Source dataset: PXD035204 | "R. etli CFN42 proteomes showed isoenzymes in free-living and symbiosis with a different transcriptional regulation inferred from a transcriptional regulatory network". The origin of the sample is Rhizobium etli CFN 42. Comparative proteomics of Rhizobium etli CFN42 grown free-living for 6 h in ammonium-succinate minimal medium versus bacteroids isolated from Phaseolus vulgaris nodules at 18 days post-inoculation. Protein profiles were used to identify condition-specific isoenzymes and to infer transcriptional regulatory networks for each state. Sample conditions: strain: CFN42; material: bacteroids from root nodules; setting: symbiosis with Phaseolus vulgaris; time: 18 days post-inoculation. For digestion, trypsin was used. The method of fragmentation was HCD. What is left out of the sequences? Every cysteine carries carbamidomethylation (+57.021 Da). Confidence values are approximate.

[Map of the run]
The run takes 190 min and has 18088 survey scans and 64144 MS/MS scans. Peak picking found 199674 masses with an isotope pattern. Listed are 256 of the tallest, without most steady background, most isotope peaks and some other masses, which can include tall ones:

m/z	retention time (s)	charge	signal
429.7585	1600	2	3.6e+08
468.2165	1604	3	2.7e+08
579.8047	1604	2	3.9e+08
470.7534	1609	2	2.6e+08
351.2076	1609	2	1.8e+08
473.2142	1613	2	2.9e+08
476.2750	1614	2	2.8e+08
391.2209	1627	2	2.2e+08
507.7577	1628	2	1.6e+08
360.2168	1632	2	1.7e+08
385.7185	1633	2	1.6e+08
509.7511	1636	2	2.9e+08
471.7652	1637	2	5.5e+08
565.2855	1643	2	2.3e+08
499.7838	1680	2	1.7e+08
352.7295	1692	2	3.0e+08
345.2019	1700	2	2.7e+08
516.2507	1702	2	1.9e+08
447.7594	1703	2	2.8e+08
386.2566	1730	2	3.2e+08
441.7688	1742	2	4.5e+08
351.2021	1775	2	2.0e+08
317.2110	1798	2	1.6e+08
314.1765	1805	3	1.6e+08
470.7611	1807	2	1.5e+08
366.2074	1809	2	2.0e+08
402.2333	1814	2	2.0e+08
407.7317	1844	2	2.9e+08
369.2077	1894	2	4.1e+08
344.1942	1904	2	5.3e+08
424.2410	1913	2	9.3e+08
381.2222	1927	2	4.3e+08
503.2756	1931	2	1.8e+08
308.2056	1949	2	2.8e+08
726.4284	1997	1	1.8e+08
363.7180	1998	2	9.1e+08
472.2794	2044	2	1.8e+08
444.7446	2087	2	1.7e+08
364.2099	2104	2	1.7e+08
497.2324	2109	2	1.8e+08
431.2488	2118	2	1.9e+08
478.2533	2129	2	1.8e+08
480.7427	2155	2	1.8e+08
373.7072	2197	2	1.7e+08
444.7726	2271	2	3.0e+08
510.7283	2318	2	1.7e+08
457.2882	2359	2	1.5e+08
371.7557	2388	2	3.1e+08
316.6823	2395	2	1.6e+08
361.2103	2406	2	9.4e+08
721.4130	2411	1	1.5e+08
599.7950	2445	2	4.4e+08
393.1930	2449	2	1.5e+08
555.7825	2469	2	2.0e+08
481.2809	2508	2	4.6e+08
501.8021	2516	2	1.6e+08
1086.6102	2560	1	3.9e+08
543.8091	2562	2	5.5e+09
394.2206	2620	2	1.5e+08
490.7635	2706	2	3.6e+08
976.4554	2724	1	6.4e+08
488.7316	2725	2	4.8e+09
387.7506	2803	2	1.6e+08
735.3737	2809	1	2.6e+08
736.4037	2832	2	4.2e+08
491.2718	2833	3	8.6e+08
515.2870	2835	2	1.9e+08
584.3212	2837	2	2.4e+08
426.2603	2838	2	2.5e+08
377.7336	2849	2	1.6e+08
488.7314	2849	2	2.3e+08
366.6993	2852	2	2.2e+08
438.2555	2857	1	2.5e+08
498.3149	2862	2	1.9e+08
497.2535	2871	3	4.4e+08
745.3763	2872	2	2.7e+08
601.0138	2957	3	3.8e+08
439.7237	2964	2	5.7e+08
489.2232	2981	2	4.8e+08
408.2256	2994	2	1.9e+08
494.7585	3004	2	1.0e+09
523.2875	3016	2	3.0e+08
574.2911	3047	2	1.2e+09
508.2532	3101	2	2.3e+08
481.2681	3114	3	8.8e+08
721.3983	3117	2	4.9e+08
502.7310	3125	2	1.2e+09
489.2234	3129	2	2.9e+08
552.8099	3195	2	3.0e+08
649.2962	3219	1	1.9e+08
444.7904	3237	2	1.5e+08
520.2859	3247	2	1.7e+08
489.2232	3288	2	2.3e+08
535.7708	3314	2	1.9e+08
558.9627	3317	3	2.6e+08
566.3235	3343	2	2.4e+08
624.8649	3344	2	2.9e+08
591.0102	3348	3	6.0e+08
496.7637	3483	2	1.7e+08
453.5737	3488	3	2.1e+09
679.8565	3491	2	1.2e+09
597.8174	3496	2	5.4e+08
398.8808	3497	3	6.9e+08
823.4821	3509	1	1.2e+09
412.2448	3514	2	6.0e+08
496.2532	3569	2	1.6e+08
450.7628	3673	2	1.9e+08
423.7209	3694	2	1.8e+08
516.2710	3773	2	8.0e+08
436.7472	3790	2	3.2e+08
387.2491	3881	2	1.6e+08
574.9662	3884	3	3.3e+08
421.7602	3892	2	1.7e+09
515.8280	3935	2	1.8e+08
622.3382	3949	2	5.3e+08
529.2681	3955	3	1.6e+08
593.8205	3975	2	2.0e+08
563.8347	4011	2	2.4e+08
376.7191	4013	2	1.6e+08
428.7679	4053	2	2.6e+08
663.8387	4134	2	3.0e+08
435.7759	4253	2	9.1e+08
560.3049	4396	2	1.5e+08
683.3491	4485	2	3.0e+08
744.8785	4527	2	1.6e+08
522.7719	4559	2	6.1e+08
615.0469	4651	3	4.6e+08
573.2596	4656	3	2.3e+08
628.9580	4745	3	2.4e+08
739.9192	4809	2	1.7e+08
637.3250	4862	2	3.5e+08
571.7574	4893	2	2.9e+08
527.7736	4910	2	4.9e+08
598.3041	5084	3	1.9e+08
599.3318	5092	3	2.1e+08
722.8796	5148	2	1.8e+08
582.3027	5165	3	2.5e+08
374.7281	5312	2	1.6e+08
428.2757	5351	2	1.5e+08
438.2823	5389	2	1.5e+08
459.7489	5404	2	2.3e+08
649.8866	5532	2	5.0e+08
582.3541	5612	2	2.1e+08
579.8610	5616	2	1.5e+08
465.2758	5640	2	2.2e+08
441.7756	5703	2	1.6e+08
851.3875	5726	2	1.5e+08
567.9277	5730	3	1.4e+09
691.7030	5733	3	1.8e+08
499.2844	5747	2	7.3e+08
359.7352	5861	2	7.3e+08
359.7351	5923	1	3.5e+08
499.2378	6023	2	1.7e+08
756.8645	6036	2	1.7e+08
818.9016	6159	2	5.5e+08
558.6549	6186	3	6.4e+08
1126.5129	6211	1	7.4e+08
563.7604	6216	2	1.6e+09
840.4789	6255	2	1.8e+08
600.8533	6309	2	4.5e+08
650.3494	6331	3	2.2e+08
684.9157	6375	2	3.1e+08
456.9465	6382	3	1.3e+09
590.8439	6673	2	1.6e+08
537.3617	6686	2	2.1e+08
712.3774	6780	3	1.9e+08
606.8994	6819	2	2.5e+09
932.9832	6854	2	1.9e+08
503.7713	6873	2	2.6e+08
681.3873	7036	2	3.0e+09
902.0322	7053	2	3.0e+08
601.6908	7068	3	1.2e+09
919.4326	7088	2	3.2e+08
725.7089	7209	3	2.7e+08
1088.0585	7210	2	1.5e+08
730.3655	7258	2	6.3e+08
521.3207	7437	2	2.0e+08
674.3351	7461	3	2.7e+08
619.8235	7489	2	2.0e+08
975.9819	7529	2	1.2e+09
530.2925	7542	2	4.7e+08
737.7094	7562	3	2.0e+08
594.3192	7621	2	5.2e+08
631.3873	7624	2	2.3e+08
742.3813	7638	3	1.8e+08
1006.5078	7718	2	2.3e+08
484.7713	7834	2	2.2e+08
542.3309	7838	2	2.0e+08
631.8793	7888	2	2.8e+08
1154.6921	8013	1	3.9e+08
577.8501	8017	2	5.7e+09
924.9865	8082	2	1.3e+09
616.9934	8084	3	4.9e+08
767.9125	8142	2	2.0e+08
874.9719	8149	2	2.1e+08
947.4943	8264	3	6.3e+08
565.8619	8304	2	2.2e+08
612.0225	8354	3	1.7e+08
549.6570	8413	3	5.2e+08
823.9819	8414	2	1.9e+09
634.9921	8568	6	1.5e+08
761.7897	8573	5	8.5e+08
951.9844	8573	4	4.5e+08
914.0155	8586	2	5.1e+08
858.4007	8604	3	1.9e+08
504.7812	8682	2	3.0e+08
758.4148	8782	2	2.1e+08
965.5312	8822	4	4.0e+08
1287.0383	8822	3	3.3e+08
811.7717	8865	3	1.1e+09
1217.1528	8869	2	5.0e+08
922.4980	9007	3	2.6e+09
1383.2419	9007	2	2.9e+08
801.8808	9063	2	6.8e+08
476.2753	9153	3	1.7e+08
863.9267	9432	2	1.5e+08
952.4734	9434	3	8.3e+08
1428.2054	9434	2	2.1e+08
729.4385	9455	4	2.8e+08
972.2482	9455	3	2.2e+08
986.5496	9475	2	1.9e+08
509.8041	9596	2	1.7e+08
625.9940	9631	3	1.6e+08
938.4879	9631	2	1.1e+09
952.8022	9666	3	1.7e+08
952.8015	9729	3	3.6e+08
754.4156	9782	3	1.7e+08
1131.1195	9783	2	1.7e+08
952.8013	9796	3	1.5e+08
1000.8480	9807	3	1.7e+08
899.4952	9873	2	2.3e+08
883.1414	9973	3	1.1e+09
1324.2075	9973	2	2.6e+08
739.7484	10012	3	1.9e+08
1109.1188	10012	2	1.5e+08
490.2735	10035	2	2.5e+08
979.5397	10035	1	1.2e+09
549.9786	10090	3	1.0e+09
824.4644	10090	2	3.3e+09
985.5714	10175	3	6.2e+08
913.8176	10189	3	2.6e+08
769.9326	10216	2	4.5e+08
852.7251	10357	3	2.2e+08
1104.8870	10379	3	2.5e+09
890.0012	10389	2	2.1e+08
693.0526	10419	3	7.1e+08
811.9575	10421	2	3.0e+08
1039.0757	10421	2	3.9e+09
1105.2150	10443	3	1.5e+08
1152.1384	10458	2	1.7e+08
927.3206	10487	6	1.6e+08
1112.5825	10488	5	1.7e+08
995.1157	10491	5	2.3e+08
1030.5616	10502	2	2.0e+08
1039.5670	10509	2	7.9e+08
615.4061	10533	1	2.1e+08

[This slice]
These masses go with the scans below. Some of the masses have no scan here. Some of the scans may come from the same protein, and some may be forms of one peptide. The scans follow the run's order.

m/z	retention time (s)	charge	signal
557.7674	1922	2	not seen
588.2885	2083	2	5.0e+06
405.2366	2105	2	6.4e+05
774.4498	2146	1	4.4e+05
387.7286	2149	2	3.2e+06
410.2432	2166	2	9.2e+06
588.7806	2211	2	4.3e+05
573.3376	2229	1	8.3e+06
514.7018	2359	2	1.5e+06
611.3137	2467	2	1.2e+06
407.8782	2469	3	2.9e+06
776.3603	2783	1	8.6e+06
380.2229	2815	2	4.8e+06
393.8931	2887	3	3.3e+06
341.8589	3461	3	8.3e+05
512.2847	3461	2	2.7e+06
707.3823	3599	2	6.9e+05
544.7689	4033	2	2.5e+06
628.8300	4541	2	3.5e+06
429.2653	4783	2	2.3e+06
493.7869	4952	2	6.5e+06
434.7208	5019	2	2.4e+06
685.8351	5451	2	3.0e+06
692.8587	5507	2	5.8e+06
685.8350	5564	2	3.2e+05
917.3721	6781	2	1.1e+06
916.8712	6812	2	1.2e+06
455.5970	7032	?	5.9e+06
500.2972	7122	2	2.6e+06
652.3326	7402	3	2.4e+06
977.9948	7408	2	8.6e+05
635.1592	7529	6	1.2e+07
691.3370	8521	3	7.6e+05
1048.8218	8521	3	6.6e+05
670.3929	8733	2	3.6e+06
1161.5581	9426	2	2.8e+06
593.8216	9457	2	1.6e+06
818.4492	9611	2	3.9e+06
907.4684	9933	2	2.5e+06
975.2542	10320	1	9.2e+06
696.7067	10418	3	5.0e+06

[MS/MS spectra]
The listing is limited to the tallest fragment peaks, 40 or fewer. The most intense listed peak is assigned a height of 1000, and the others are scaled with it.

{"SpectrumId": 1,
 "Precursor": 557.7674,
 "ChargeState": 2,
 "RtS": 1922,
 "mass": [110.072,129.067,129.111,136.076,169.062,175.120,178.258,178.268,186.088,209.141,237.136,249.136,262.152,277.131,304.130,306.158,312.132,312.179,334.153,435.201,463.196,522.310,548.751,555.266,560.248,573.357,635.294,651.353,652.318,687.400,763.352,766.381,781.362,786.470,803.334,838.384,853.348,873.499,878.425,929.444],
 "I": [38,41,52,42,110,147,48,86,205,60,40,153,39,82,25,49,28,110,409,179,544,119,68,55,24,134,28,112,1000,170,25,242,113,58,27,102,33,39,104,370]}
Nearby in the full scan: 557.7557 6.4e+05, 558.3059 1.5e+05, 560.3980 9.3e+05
Candidate peptides: no reliable match

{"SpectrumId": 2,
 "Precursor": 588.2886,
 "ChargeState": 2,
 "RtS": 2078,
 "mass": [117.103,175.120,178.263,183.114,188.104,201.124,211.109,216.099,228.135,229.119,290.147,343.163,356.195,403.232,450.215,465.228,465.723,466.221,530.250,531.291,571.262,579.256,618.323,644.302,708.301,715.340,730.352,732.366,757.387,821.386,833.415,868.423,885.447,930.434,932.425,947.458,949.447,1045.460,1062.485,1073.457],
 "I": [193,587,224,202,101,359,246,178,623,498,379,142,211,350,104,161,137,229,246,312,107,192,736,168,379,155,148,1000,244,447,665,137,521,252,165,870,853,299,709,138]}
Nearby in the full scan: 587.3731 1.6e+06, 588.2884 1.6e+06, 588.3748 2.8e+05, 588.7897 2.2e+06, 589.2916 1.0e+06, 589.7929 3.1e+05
Candidate peptides:
1. LDNTNSQIDR (99%)
Peak annotations:
175.120	y1
290.147	y2
403.232	y3
531.291	y4
618.323	y5
732.366	y6
833.415	y7
947.458	y8
1062.485	y9
229.119	b2
343.163	b3
715.340	y6-17
930.434	y8-17
465.228	y8-18^2+
465.723	y8-17^2+
1045.460	y9-17
211.109	b2-18
868.423	b8-18
201.124	a2
188.104	internal-NT-28
216.099	internal-NT
Probably mixed in: VQQLEEQM[Oxidation]R [z=2] - b2 228.135, b3 356.195, y3 450.215, y4 579.256, y5 708.301, y6 821.386, y7 949.447

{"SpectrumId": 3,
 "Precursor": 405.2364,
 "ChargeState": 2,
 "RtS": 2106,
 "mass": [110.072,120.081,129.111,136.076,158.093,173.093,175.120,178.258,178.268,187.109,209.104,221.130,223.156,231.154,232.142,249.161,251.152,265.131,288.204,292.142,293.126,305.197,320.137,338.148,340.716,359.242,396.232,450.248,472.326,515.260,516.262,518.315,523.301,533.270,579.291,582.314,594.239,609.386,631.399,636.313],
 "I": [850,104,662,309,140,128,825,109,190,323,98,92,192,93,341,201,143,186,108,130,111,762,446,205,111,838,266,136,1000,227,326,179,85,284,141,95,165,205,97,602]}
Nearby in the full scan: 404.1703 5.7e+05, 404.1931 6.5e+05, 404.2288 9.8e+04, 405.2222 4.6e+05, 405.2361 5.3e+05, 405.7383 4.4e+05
Candidate peptides:
1. EAHIAIR (50%)
2. EAHLALR (50%)
Leucine and isoleucine cannot be told apart here.
Peak annotations under the best match:
175.120	y1
288.204	y2
359.242	y3
472.326	y4
609.386	y5
305.197	y5^2+
340.716	y6^2+
338.148	b3
158.093	y1-17
320.137	b3-18
173.093	a2
396.232	prec-18^2+
209.104	internal-AH
223.156	internal-HI-28
251.152	internal-HI
110.072	Imm-H

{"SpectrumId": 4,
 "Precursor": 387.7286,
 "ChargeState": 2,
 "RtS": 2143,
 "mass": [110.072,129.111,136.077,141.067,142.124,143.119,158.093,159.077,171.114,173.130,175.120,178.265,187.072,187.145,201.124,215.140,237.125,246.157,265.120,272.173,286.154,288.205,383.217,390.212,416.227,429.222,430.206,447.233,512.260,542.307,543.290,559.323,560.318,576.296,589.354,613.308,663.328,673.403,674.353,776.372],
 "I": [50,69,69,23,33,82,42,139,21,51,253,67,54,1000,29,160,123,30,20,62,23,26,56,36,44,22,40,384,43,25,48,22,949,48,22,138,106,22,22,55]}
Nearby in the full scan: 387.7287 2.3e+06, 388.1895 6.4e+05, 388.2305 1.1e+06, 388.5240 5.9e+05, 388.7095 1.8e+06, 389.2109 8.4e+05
Candidate peptides:
1. TIIGSQR (90%)
Peak annotations:
175.120	y1
390.212	y3
447.233	y4
560.318	y5
673.403	y6
215.140	b2
158.093	y1-17
286.154	y2-17
429.222	y4-18
430.206	y4-17
542.307	y5-18
543.290	y5-17
187.145	a2
143.119	internal-IG-28
171.114	internal-IG

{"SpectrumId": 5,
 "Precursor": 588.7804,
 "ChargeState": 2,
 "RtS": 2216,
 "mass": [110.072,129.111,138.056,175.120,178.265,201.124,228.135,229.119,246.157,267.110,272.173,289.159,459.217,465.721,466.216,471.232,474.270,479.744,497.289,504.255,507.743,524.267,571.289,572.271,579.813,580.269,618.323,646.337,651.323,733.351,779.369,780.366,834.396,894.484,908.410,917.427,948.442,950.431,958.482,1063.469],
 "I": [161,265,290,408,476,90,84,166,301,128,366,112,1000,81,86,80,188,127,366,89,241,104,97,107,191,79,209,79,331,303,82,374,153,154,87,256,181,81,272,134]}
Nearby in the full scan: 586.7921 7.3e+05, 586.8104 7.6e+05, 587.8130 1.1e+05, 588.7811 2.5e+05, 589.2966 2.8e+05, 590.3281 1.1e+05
Relative to scan 2, the neutral mass is about 0.98 Da heavier. Recurring here: scan 2's b2, y1 and y5. Moved by the same mass: scan 2's y6 to 733.351, y7 to 834.396, y8 to 948.442, y9 to 1063.469.
Candidate peptides:
1. LDNTN[Deamidated]SQIDR (98%)
Peak annotations:
175.120	y1
618.323	y5
733.351	y6
834.396	y7
948.442	y8
1063.469	y9
229.119	b2
465.721	y8-18^2+
466.216	y8-17^2+
201.124	a2
580.269	prec-17^2+

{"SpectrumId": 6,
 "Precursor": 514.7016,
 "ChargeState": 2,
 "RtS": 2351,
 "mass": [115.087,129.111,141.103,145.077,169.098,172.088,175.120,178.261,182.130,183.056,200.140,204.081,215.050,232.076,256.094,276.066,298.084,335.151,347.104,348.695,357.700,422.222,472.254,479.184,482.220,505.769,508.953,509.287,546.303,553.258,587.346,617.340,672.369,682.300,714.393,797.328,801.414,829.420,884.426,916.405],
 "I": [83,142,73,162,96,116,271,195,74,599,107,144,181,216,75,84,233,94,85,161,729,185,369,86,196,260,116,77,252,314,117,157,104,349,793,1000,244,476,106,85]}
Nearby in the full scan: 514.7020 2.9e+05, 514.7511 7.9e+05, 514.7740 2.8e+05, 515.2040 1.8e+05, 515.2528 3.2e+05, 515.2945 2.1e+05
Candidate peptides:
1. ACDEAFCR (99%)
Peak annotations:
175.120	y1
335.151	y2
482.220	y3
553.258	y4
682.300	y5
797.328	y6
479.184	y7^2+
232.076	b2
347.104	b3
204.081	a2

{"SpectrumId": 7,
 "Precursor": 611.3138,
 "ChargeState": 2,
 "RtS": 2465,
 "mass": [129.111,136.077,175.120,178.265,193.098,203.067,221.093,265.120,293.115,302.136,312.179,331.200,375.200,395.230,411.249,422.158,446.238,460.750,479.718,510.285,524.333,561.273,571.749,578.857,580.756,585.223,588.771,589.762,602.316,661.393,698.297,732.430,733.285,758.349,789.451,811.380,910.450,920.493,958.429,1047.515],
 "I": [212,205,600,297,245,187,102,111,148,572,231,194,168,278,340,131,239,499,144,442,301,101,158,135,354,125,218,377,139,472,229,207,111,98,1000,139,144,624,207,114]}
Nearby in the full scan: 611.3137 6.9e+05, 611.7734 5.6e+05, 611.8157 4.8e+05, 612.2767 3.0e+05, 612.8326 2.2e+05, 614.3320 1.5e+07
Candidate peptides:
1. SDVMGAHIVHR (99%)
Peak annotations:
175.120	y1
312.179	y2
411.249	y3
524.333	y4
661.393	y5
331.200	y5^2+
732.430	y6
789.451	y7
395.230	y7^2+
920.493	y8
460.750	y8^2+
510.285	y9^2+
203.067	b2
302.136	b3
698.297	b7
811.380	b8
910.450	b9
1047.515	b10
602.316	prec-18^2+

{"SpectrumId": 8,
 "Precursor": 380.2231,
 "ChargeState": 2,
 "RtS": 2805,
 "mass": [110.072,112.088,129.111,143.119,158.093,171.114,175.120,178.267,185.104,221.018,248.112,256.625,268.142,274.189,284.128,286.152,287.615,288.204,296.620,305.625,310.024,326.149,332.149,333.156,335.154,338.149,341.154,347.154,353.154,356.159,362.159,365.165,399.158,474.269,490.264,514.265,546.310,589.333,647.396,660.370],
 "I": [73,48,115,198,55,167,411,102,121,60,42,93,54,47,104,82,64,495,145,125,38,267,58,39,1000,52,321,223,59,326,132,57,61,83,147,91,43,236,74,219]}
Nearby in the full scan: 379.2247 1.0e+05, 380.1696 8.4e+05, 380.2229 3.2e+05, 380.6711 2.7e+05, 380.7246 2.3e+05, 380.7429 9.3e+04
Candidate peptides:
1. VAVSDIR (85%)
2. another sequence or form (15%)
Peak annotations:
175.120	y1
288.204	y2
490.264	y4
589.333	y5
660.370	y6
171.114	b2
158.093	y1-17
143.119	a2
112.088	Imm-R-17

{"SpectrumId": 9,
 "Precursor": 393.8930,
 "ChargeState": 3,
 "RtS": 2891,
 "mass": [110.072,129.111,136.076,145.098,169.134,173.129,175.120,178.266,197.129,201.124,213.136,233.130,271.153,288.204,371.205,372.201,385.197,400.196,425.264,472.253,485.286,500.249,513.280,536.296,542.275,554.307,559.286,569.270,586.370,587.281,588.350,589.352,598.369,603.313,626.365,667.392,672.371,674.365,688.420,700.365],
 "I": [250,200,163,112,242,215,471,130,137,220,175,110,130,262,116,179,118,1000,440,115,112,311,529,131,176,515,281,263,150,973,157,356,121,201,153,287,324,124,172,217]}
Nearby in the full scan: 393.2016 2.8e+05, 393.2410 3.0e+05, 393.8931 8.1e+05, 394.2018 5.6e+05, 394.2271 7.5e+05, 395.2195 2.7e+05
Candidate peptides:
1. RNEILEHIR (99%)
Peak annotations:
175.120	y1
288.204	y2
425.264	y3
213.136	y3^2+
554.307	y4
667.392	y5
271.153	b2
400.196	b3
513.280	b4
626.365	b5
536.296	y4-18
372.201	a3
485.286	a4
598.369	a5
110.072	Imm-H

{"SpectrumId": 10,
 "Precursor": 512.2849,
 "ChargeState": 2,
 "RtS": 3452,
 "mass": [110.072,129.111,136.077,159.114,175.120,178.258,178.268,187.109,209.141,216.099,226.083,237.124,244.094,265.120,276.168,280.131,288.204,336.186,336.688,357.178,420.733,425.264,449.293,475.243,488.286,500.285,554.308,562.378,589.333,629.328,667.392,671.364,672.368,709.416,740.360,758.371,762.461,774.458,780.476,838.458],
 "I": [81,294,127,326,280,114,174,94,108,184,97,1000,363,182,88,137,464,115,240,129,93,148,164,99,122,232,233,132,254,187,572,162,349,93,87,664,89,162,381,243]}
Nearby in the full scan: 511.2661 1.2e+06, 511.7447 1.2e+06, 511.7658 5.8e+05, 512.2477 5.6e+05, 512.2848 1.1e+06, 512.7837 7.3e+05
Relative to scan 9, the neutral mass is about 156.10 Da lighter. The peaks in common include scan 9's y1, y2, y3, y4 and y5. Shifted by that mass: that scan's b3 to 244.094 (b2 here), b4 to 357.178 (b3 here).
Candidate peptides:
1. NEILEHIR (99%)
Peak annotations:
175.120	y1
288.204	y2
425.264	y3
554.308	y4
667.392	y5
780.476	y6
244.094	b2
357.178	b3
762.461	y6-18
226.083	b2-18
216.099	a2
110.072	Imm-H

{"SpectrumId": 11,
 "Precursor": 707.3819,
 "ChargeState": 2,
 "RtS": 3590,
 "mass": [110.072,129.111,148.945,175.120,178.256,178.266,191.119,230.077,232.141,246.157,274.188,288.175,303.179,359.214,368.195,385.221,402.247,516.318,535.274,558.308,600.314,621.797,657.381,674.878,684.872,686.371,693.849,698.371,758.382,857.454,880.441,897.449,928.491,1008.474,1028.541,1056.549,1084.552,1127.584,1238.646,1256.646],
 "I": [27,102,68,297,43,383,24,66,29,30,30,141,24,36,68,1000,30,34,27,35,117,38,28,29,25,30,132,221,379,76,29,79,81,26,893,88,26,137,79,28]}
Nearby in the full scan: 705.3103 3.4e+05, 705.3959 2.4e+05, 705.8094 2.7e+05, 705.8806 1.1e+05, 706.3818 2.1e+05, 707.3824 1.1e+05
Candidate peptides:
1. RIDPQTGEVLER as its M+1 isotope (60%)
2. another sequence or form (40%)
Peak annotations:
175.120	y1
516.318	y4
1028.541	y9
1256.646	y11
385.221	b3
897.449	b8
1238.646	b11
368.195	b3-17
698.371	prec-17^2+

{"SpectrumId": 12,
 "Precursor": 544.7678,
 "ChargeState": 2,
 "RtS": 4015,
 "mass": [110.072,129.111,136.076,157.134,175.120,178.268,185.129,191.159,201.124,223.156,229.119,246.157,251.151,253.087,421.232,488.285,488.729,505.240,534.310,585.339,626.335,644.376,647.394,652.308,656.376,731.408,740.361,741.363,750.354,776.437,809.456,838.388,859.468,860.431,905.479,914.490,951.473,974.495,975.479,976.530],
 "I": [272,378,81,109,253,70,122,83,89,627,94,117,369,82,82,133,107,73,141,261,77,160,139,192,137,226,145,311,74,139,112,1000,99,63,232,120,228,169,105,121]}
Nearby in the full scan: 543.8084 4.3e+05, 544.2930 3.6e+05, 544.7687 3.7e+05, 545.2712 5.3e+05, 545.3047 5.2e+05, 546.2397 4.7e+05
Candidate peptides:
1. HIWFASGDR (90%)
Peak annotations:
175.120	y1
505.240	y5
652.308	y6
838.388	y7
951.473	y8
251.151	b2
223.156	a2
110.072	Imm-H

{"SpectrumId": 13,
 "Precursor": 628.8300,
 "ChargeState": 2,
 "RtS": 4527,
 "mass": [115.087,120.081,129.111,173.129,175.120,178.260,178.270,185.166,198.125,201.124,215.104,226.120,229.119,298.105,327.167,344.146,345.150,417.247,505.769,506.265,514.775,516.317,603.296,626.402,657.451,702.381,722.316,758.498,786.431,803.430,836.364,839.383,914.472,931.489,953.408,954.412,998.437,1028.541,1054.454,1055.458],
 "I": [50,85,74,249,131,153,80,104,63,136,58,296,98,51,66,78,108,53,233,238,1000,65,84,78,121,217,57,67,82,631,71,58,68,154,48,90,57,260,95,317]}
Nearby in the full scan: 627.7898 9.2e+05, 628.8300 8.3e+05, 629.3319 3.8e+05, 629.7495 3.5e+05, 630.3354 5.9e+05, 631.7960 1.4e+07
Candidate peptides:
1. IDPQTGEVLER (99%)
Peak annotations:
175.120	y1
417.247	y3
516.317	y4
702.381	y6
803.430	y7
931.489	y8
1028.541	y9
514.775	y9^2+
229.119	b2
505.769	y9-18^2+
506.265	y9-17^2+
201.124	a2
198.125	internal-PQ-28
226.120	internal-PQ
327.167	internal-PQT

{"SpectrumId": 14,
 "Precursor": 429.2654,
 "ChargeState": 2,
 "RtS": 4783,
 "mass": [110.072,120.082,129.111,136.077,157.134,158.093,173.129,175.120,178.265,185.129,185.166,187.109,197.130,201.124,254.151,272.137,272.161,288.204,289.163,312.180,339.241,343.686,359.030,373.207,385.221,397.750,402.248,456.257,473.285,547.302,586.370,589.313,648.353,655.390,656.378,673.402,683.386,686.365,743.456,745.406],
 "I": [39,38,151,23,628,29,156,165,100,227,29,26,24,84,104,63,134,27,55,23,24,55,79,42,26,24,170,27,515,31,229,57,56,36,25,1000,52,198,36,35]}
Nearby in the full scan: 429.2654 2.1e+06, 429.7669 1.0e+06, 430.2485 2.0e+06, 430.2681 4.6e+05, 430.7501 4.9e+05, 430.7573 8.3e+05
Candidate peptides:
1. ALSLAINR (99%)
Peak annotations:
175.120	y1
289.163	y2
402.248	y3
473.285	y4
586.370	y5
673.402	y6
185.129	b2
272.161	b3
158.093	y1-17
272.137	y2-17
385.221	y3-17
456.257	y4-17
655.390	y6-18
656.378	y6-17
254.151	b3-18
157.134	a2
173.129	internal-LS-28
201.124	internal-LS

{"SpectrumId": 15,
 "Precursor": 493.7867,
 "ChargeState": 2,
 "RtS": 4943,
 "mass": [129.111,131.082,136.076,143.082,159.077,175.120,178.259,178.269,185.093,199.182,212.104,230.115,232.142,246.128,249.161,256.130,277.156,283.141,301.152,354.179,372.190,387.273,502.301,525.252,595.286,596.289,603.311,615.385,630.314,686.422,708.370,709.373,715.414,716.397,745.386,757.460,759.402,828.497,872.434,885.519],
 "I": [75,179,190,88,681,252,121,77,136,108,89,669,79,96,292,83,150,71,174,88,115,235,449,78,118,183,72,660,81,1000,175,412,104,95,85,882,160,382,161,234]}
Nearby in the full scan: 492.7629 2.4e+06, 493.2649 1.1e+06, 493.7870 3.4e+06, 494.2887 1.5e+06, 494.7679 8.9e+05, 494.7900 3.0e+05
Candidate peptides:
1. TGAAAIDLVR (99%)
Peak annotations:
175.120	y1
387.273	y3
502.301	y4
615.385	y5
686.422	y6
757.460	y7
828.497	y8
885.519	y9
159.077	b2
230.115	b3
301.152	b4
372.190	b5
212.104	b3-18
283.141	b4-18
354.179	b5-18
131.082	a2
143.082	internal-AA

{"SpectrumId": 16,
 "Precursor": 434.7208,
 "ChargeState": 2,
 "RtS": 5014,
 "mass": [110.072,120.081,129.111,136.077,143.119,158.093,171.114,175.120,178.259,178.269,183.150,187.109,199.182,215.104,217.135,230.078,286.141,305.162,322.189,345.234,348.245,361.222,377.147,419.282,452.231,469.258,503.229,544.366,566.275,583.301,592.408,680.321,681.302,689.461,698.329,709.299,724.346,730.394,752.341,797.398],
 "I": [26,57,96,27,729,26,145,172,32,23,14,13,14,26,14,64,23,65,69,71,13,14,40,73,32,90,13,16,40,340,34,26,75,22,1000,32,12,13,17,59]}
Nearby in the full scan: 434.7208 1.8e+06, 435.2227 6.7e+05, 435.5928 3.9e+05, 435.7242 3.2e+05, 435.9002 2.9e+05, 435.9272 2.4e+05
Candidate peptides:
1. AVDNFFR (99%)
Peak annotations:
175.120	y1
322.189	y2
469.258	y3
583.301	y4
698.329	y5
797.398	y6
171.114	b2
286.141	b3
158.093	y1-17
305.162	y2-17
452.231	y3-17
566.275	y4-17
680.321	y5-18
681.302	y5-17
143.119	a2
187.109	internal-VD-28
215.104	internal-VD
230.078	internal-DN
377.147	internal-DNF
120.081	Imm-F

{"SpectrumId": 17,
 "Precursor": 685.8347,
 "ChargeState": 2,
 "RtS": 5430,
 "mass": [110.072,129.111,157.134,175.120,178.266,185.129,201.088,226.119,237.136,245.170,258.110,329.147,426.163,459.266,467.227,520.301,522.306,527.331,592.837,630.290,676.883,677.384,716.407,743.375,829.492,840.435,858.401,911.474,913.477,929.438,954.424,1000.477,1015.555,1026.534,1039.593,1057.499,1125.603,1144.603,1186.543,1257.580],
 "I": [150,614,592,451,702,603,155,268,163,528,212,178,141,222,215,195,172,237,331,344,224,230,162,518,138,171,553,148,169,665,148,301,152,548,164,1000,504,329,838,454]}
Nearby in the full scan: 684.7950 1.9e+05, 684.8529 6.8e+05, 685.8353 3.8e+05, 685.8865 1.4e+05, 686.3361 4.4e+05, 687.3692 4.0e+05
Candidate peptides:
1. IAEGAADLYYER (99%)
Peak annotations:
175.120	y1
467.227	y3
630.290	y4
743.375	y5
858.401	y6
929.438	y7
1000.477	y8
1057.499	y9
1186.543	y10
1257.580	y11
185.129	b2
157.134	a2
201.088	internal-AE
258.110	internal-AEG
329.147	internal-AEGA

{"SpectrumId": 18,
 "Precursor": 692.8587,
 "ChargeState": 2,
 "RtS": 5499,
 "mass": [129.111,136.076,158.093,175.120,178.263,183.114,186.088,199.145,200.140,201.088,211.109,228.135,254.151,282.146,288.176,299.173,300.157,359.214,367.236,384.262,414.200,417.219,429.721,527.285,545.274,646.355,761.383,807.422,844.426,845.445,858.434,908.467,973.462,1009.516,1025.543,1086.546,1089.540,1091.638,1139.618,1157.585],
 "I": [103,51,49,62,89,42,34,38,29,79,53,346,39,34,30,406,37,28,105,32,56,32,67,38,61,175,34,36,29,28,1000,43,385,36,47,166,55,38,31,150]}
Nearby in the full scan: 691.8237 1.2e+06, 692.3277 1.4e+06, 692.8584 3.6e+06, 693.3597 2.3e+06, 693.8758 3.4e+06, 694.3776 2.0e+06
Candidate peptides:
1. LNALDPDSGEVVR (99%)
Peak annotations:
175.120	y1
646.355	y6
761.383	y7
858.434	y8
429.721	y8^2+
973.462	y9
1086.546	y10
1157.585	y11
228.135	b2
299.173	b3
527.285	b5
158.093	y1-17
211.109	b2-17
282.146	b3-17
200.140	a2
186.088	internal-NA
199.145	internal-VV
300.157	internal-ALD
414.200	internal-NALD

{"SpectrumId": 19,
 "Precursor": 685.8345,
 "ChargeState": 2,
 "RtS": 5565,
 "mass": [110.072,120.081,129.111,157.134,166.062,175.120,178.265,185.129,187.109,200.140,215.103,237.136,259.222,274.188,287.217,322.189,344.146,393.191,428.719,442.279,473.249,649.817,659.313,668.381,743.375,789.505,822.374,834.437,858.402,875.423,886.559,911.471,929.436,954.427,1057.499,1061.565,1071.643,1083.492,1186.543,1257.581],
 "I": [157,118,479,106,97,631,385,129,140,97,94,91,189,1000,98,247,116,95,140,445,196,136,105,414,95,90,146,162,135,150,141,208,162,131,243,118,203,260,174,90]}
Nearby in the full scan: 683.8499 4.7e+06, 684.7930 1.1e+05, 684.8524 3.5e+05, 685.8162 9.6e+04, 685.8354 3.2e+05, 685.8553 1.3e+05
Same precursor as scan 17, but 2 min later. Shared peaks include that scan's b2, y1, y5, y6, y7, y9, y10 and y11.
Candidate peptides:
1. IAEGAADLYYER (99%)
Peak annotations:
175.120	y1
743.375	y5
858.402	y6
929.436	y7
1057.499	y9
1186.543	y10
1257.581	y11
185.129	b2
157.134	a2

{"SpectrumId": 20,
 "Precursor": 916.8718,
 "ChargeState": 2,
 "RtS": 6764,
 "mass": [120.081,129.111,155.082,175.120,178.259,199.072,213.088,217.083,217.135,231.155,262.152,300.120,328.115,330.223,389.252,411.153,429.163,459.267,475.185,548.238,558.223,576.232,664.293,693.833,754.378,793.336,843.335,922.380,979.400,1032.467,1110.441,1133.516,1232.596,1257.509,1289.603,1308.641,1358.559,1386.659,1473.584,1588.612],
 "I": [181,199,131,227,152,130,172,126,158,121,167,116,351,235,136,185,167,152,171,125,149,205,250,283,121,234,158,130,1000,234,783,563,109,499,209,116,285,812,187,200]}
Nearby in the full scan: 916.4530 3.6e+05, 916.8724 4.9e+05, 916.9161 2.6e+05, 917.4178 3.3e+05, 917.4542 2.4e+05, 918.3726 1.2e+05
Candidate peptides:
1. FPDDTFMGEESGEESR (99%)
Peak annotations:
175.120	y1
262.152	y2
664.293	y6
793.336	y7
922.380	y8
979.400	y9
1110.441	y10
1257.509	y11
1358.559	y12
1473.584	y13
1588.612	y14
843.335	y15^2+
475.185	b4
576.232	b5
558.223	b5-18
217.135	a2
548.238	a5
199.072	internal-DT-18
213.088	internal-PD
217.083	internal-DT
328.115	internal-PDD
429.163	internal-PDDT
120.081	Imm-F

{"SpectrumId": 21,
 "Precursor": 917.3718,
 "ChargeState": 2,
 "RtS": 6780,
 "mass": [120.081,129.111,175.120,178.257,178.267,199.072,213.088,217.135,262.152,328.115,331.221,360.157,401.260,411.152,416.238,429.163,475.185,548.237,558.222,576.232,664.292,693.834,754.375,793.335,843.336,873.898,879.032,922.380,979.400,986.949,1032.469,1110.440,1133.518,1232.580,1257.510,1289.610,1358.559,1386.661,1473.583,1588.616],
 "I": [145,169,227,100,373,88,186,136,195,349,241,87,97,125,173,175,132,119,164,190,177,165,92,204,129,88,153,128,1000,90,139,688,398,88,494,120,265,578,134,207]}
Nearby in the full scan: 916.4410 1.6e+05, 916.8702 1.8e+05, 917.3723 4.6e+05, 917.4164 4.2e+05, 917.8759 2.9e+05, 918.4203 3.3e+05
Candidate peptides:
1. FPDDTFMGEESGEESR as its M+1 isotope (99%)
Peak annotations:
175.120	y1
262.152	y2
664.292	y6
793.335	y7
922.380	y8
979.400	y9
1110.440	y10
1257.510	y11
1358.559	y12
1473.583	y13
1588.616	y14
843.336	y15^2+
360.157	b3
475.185	b4
576.232	b5
558.222	b5-18
217.135	a2
548.237	a5
213.088	internal-PD
328.115	internal-PDD
429.163	internal-PDDT
120.081	Imm-F

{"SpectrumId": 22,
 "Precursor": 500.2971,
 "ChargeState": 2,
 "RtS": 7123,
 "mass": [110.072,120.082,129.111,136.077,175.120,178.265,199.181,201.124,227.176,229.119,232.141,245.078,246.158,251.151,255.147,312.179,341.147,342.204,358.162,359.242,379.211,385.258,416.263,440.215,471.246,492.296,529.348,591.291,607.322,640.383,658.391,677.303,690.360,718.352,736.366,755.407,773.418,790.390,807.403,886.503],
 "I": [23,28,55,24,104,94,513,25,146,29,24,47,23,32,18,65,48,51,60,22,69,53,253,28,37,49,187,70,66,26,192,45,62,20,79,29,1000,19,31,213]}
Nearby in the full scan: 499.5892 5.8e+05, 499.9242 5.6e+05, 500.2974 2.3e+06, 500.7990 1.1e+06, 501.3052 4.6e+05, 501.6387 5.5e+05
Candidate peptides:
1. LLDELGLAR (99%)
Peak annotations:
175.120	y1
246.158	y2
359.242	y3
416.263	y4
529.348	y5
658.391	y6
773.418	y7
886.503	y8
227.176	b2
342.204	b3
471.246	b4
640.383	y6-18
755.407	y7-18
199.181	a2
201.124	internal-LD-28
229.119	internal-LD
245.078	internal-DE
358.162	internal-LDE

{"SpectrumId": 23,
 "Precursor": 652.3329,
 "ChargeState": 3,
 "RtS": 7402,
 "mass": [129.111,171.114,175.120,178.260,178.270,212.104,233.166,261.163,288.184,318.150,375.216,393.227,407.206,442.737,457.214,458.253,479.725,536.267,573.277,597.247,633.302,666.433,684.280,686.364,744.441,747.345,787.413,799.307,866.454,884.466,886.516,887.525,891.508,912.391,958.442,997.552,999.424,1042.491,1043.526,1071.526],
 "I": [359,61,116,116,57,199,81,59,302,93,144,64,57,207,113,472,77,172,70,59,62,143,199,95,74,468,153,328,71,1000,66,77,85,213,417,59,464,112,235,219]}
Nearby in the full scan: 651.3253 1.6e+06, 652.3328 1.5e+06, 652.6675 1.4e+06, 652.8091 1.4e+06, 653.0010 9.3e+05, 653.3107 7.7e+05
Candidate peptides:
1. SYRPENPNLPTLDPWR (99%)
Peak annotations:
175.120	y1
458.253	y3
573.277	y4
686.364	y5
787.413	y6
884.466	y7
442.737	y7^2+
997.552	y8
407.206	b3
633.302	b5
747.345	b6
958.442	b8
479.725	b8^2+
1071.526	b9
536.267	b9^2+
866.454	y7-18
1043.526	a9
212.104	internal-NP

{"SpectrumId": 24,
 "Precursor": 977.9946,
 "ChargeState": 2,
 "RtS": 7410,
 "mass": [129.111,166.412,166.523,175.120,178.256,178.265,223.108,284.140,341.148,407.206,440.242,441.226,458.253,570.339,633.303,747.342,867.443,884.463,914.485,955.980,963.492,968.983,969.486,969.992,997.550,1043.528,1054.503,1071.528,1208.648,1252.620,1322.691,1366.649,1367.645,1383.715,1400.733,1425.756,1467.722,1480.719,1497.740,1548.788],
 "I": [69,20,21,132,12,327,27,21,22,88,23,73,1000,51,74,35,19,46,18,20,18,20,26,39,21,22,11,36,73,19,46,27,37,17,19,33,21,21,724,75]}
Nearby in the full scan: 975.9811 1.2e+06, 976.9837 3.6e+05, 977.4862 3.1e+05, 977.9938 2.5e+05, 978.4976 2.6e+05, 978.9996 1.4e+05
Same neutral mass as scan 23, at another charge and at about the same time. The peaks in common include that scan's b3, b5, b6, b9, y1, y3, y7 and y8.
Candidate peptides:
1. SYRPENPNLPTLDPWR (90%)
Peak annotations:
175.120	y1
458.253	y3
884.463	y7
997.550	y8
1208.648	y10
1322.691	y11
1548.788	y13
407.206	b3
633.303	b5
747.342	b6
1071.528	b9
1497.740	b13
440.242	y3-18
441.226	y3-17
867.443	y7-17
1054.503	b9-17
1480.719	b13-17
223.108	a2
1043.528	a9
968.983	prec-18^2+
969.486	prec-17^2+
284.140	internal-PW
341.148	internal-PEN
969.992	prec-17^2+ 13C

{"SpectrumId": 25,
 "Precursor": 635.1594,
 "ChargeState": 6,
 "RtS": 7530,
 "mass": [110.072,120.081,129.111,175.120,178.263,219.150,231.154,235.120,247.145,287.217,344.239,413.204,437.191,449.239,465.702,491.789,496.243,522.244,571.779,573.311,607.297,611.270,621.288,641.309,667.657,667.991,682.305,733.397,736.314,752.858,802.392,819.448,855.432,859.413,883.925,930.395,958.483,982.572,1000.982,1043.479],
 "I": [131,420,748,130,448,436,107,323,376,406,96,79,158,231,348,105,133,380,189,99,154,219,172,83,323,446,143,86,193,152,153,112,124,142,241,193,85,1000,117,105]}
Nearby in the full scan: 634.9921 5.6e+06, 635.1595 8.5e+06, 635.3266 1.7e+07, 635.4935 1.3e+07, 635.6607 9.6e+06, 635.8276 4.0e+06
Candidate peptides: no confident match

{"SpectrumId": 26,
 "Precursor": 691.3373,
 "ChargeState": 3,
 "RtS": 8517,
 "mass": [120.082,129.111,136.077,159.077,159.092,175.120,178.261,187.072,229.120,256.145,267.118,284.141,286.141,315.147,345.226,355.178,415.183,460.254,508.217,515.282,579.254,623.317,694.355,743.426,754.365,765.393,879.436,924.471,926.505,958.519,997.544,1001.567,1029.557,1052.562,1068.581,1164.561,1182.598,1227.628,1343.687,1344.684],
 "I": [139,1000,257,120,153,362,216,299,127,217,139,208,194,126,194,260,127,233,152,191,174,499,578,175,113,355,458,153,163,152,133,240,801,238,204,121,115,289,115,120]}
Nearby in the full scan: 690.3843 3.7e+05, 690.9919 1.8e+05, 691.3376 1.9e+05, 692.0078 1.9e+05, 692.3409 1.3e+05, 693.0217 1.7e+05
Candidate peptides: no peptide assigned

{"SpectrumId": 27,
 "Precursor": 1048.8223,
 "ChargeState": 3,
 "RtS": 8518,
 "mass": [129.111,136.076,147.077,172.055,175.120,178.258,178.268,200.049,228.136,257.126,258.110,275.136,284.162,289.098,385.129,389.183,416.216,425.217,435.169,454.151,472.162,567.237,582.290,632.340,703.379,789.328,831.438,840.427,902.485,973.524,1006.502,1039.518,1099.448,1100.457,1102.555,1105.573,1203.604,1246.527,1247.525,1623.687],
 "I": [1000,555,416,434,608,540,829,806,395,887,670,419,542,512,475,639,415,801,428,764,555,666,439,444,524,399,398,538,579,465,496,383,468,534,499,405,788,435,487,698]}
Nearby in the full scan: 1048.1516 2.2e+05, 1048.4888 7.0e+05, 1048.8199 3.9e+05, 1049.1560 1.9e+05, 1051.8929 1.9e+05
Candidate peptides:
1. STINPGGVNPDLQQVPGCTAGTGSLSEACQQ as its M+1 isotope (60%)
2. another sequence or form (40%)
Peak annotations:
147.077	y1
275.136	y2
435.169	y3
1623.687	y16
416.216	b4
840.427	b9
257.126	y2-18
258.110	y2-17
284.162	b3-18

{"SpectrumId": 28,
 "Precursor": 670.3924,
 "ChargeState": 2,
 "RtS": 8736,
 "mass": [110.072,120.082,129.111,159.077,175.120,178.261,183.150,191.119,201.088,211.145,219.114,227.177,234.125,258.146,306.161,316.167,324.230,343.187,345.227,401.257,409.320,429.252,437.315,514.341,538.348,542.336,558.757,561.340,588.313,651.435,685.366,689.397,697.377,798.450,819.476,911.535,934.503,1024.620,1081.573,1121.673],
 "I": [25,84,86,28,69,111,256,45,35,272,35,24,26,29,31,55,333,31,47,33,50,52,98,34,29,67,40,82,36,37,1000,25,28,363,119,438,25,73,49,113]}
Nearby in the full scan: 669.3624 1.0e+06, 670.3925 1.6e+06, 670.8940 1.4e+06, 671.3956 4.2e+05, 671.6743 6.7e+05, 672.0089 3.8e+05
Candidate peptides:
1. FAPIILPGADAVR (99%)
Peak annotations:
175.120	y1
345.227	y3
588.313	y6
685.366	y7
343.187	y7^2+
798.450	y8
911.535	y9
1024.620	y10
1121.673	y11
561.340	y11^2+
219.114	b2
316.167	b3
429.252	b4
542.336	b5
191.119	a2
401.257	a4
514.341	a5
183.150	internal-PI-28
211.145	internal-PI
227.177	internal-II
324.230	internal-PII
437.315	internal-PIIL
120.082	Imm-F

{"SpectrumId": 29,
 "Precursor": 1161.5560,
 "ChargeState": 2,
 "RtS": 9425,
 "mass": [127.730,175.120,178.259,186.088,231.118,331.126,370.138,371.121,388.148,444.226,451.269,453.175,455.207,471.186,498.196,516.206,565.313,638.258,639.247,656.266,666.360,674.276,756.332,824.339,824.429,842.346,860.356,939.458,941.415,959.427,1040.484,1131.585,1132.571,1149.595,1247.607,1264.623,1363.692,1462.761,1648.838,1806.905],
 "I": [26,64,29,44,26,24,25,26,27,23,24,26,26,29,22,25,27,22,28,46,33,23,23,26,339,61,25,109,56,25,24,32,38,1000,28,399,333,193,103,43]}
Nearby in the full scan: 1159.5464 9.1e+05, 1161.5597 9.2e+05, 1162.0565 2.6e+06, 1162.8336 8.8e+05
Candidate peptides:
1. GQSDGAGTWVVDPIDGTTNYIR (99%)
Peak annotations:
175.120	y1
451.269	y3
565.313	y4
666.360	y5
824.429	y7
939.458	y8
1149.595	y10
1264.623	y11
1363.692	y12
1462.761	y13
1648.838	y14
1806.905	y16
186.088	b2
388.148	b4
516.206	b6
674.276	b8
860.356	b9
959.427	b10
1131.585	y10-18
1132.571	y10-17
1247.607	y11-17
370.138	b4-18
371.121	b4-17
498.196	b6-18
656.266	b8-18
842.346	b9-18
941.415	b10-18
1040.484	b11-18
331.126	internal-QSD
444.226	internal-GTWV

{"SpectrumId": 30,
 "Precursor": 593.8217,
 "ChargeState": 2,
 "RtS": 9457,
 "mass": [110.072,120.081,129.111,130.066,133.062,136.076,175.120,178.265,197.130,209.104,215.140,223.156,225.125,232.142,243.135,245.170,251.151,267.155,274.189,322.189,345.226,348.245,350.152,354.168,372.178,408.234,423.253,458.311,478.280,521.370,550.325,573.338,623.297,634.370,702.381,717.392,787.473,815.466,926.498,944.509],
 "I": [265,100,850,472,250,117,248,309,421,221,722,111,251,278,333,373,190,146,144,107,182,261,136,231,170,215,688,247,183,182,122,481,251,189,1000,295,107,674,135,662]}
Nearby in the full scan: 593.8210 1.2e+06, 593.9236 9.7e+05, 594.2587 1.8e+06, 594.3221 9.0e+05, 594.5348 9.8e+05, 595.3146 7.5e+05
Candidate peptides:
1. ELEIEDLLGR (99%)
Peak annotations:
175.120	y1
232.142	y2
345.226	y3
458.311	y4
573.338	y5
702.381	y6
815.466	y7
408.234	y7^2+
944.509	y8
243.135	b2
372.178	b3
926.498	y8-18
225.125	b2-18
354.168	b3-18
215.140	a2

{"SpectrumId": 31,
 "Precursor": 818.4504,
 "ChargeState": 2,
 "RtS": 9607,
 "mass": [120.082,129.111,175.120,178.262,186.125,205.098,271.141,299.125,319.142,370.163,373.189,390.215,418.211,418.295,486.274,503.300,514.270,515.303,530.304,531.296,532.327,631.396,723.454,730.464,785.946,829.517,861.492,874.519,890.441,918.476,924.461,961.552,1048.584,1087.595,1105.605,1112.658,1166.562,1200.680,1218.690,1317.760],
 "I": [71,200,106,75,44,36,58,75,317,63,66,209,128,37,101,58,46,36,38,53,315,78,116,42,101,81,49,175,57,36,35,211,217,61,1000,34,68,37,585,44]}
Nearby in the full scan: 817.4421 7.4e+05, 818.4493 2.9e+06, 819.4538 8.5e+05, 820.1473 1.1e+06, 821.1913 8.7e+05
Candidate peptides:
1. FGNVLGSSGSVVPLFR (99%)
Peak annotations:
175.120	y1
532.327	y4
631.396	y5
730.464	y6
874.519	y8
961.552	y9
1048.584	y10
1105.605	y11
1218.690	y12
1317.760	y13
205.098	b2
319.142	b3
418.211	b4
531.296	b5
515.303	y4-17
1087.595	y11-18
1200.680	y12-18
514.270	b5-17
390.215	a4
503.300	a5
271.141	internal-GNV
120.082	Imm-F

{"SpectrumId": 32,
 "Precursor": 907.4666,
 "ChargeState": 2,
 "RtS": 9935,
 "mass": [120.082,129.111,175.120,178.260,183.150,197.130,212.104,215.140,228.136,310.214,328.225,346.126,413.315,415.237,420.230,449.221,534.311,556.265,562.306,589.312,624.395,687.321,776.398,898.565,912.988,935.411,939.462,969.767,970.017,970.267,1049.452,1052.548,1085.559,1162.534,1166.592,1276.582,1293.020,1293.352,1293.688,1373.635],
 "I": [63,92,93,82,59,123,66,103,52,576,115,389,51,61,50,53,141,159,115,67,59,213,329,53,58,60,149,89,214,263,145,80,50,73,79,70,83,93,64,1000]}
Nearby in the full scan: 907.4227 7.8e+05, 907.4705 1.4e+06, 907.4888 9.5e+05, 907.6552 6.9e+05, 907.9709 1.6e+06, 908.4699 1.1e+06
Candidate peptides:
1. ITLLPNLNCADEVWR (99%)
Peak annotations:
175.120	y1
589.312	y4
935.411	y7
1049.452	y8
1162.534	y9
1276.582	y10
1373.635	y11
687.321	y11^2+
215.140	b2
328.225	b3
197.130	b2-18
310.214	b3-18
212.104	internal-PN
228.136	internal-NL

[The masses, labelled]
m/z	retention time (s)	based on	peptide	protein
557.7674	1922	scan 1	not assigned	-
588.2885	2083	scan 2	LDNTNSQIDR	kdsB2
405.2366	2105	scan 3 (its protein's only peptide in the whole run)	EAHIAIR (I or L uncertain)	Probable transcriptional regulator protein, LysR family (Q2KAJ5) (rests on one peptide)
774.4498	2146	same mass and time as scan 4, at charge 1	TIIGSQR	Probable oligopeptide ABC transporter, substrate-binding protein (Q2K036)
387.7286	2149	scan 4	TIIGSQR	Probable oligopeptide ABC transporter, substrate-binding protein (Q2K036)
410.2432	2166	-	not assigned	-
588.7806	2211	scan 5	LDNTN[Deamidated]SQIDR	kdsB2
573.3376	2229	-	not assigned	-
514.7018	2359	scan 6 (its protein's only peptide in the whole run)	ACDEAFCR	Oxidoreductase protein (Q2K3X8) (rests on one peptide)
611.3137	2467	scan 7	SDVMGAHIVHR	kdsB2
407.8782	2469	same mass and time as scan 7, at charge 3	SDVMGAHIVHR	kdsB2
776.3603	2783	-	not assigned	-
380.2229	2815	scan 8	VAVSDIR	lpsB2
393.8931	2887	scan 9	RNEILEHIR	lpsB2
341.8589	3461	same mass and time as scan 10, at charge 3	NEILEHIR	lpsB2
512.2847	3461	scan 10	NEILEHIR	lpsB2
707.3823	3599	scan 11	RIDPQTGEVLER as its M+1 isotope (uncertain)	Hypothetical conserved protein (Q2K6U5), if the peptide is right
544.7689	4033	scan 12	HIWFASGDR	Hypothetical conserved protein (Q2K6U5)
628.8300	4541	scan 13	IDPQTGEVLER	Hypothetical conserved protein (Q2K6U5)
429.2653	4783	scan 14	ALSLAINR	Probable oligopeptide ABC transporter, substrate-binding protein (Q2K036)
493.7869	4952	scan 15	TGAAAIDLVR	Inositol-1-monophosphatase (Q2K262)
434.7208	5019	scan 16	AVDNFFR	kdsB2
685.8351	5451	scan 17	IAEGAADLYYER	Inositol-1-monophosphatase (Q2K262)
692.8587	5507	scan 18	LNALDPDSGEVVR	Hypothetical conserved protein (Q2K6U5)
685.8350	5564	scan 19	IAEGAADLYYER	Inositol-1-monophosphatase (Q2K262)
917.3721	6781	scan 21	FPDDTFMGEESGEESR as its M+1 isotope	Inositol-1-monophosphatase (Q2K262)
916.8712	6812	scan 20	FPDDTFMGEESGEESR	Inositol-1-monophosphatase (Q2K262)
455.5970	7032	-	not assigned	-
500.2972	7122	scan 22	LLDELGLAR	Probable oligopeptide ABC transporter, substrate-binding protein (Q2K036)
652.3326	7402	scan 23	SYRPENPNLPTLDPWR	Probable oligopeptide ABC transporter, substrate-binding protein (Q2K036)
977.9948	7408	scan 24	SYRPENPNLPTLDPWR	Probable oligopeptide ABC transporter, substrate-binding protein (Q2K036)
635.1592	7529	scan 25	not assigned	-
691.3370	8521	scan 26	not assigned	-
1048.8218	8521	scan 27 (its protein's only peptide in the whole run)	STINPGGVNPDLQQVPGCTAGTGSLSEACQQ as its M+1 isotope (uncertain)	Uncharacterized protein (Q2KCW6), if the peptide is right (rests on one peptide)
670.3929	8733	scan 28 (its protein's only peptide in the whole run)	FAPIILPGADAVR	Probable sugar ABC transporter, permease protein (Q2KDS2) (rests on one peptide)
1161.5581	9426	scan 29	GQSDGAGTWVVDPIDGTTNYIR	Inositol-1-monophosphatase (Q2K262)
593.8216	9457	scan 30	ELEIEDLLGR	lpsB2
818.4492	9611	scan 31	FGNVLGSSGSVVPLFR	lpsB2
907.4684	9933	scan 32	ITLLPNLNCADEVWR	Probable oligopeptide ABC transporter, substrate-binding protein (Q2K036)
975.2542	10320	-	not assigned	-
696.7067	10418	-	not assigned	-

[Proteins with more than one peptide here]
- Scans 2, 5, 7 and 16: 3 peptides of 3-deoxy-manno-octulosonate cytidylyltransferase protein (kdsB2, Q2K5X4). These scans cover residues 84-94, 247-256 and 266-272 of its 289 residues.
- Scans 4, 14, 22, 23, 24 and 32: 5 peptides of Probable oligopeptide ABC transporter, substrate-binding protein (RHE_PE00041, Q2K036). These scans cover residues 73-79, 243-258, 348-362, 373-380 and 425-433 of its 635 residues.
- Scans 8, 9, 10, 30 and 31: 5 peptides of dTDP-glucose 4,6-dehydratase protein (lpsB2, Q2K1T0). These scans cover residues 216-224, 244-260 and 449-464 of its 655 residues.
- Scans 12, 13 and 18: 3 peptides of Hypothetical conserved protein (RHE_CH02670, Q2K6U5). These scans cover residues 30-51 and 163-173 of its 209 residues. Scan 11 may belong here too.
- Scans 15, 17, 19, 20, 21 and 29: 4 peptides of Inositol-1-monophosphatase (RHE_PB00133, Q2K262). These scans cover residues 70-107 and 196-217 of its 275 residues.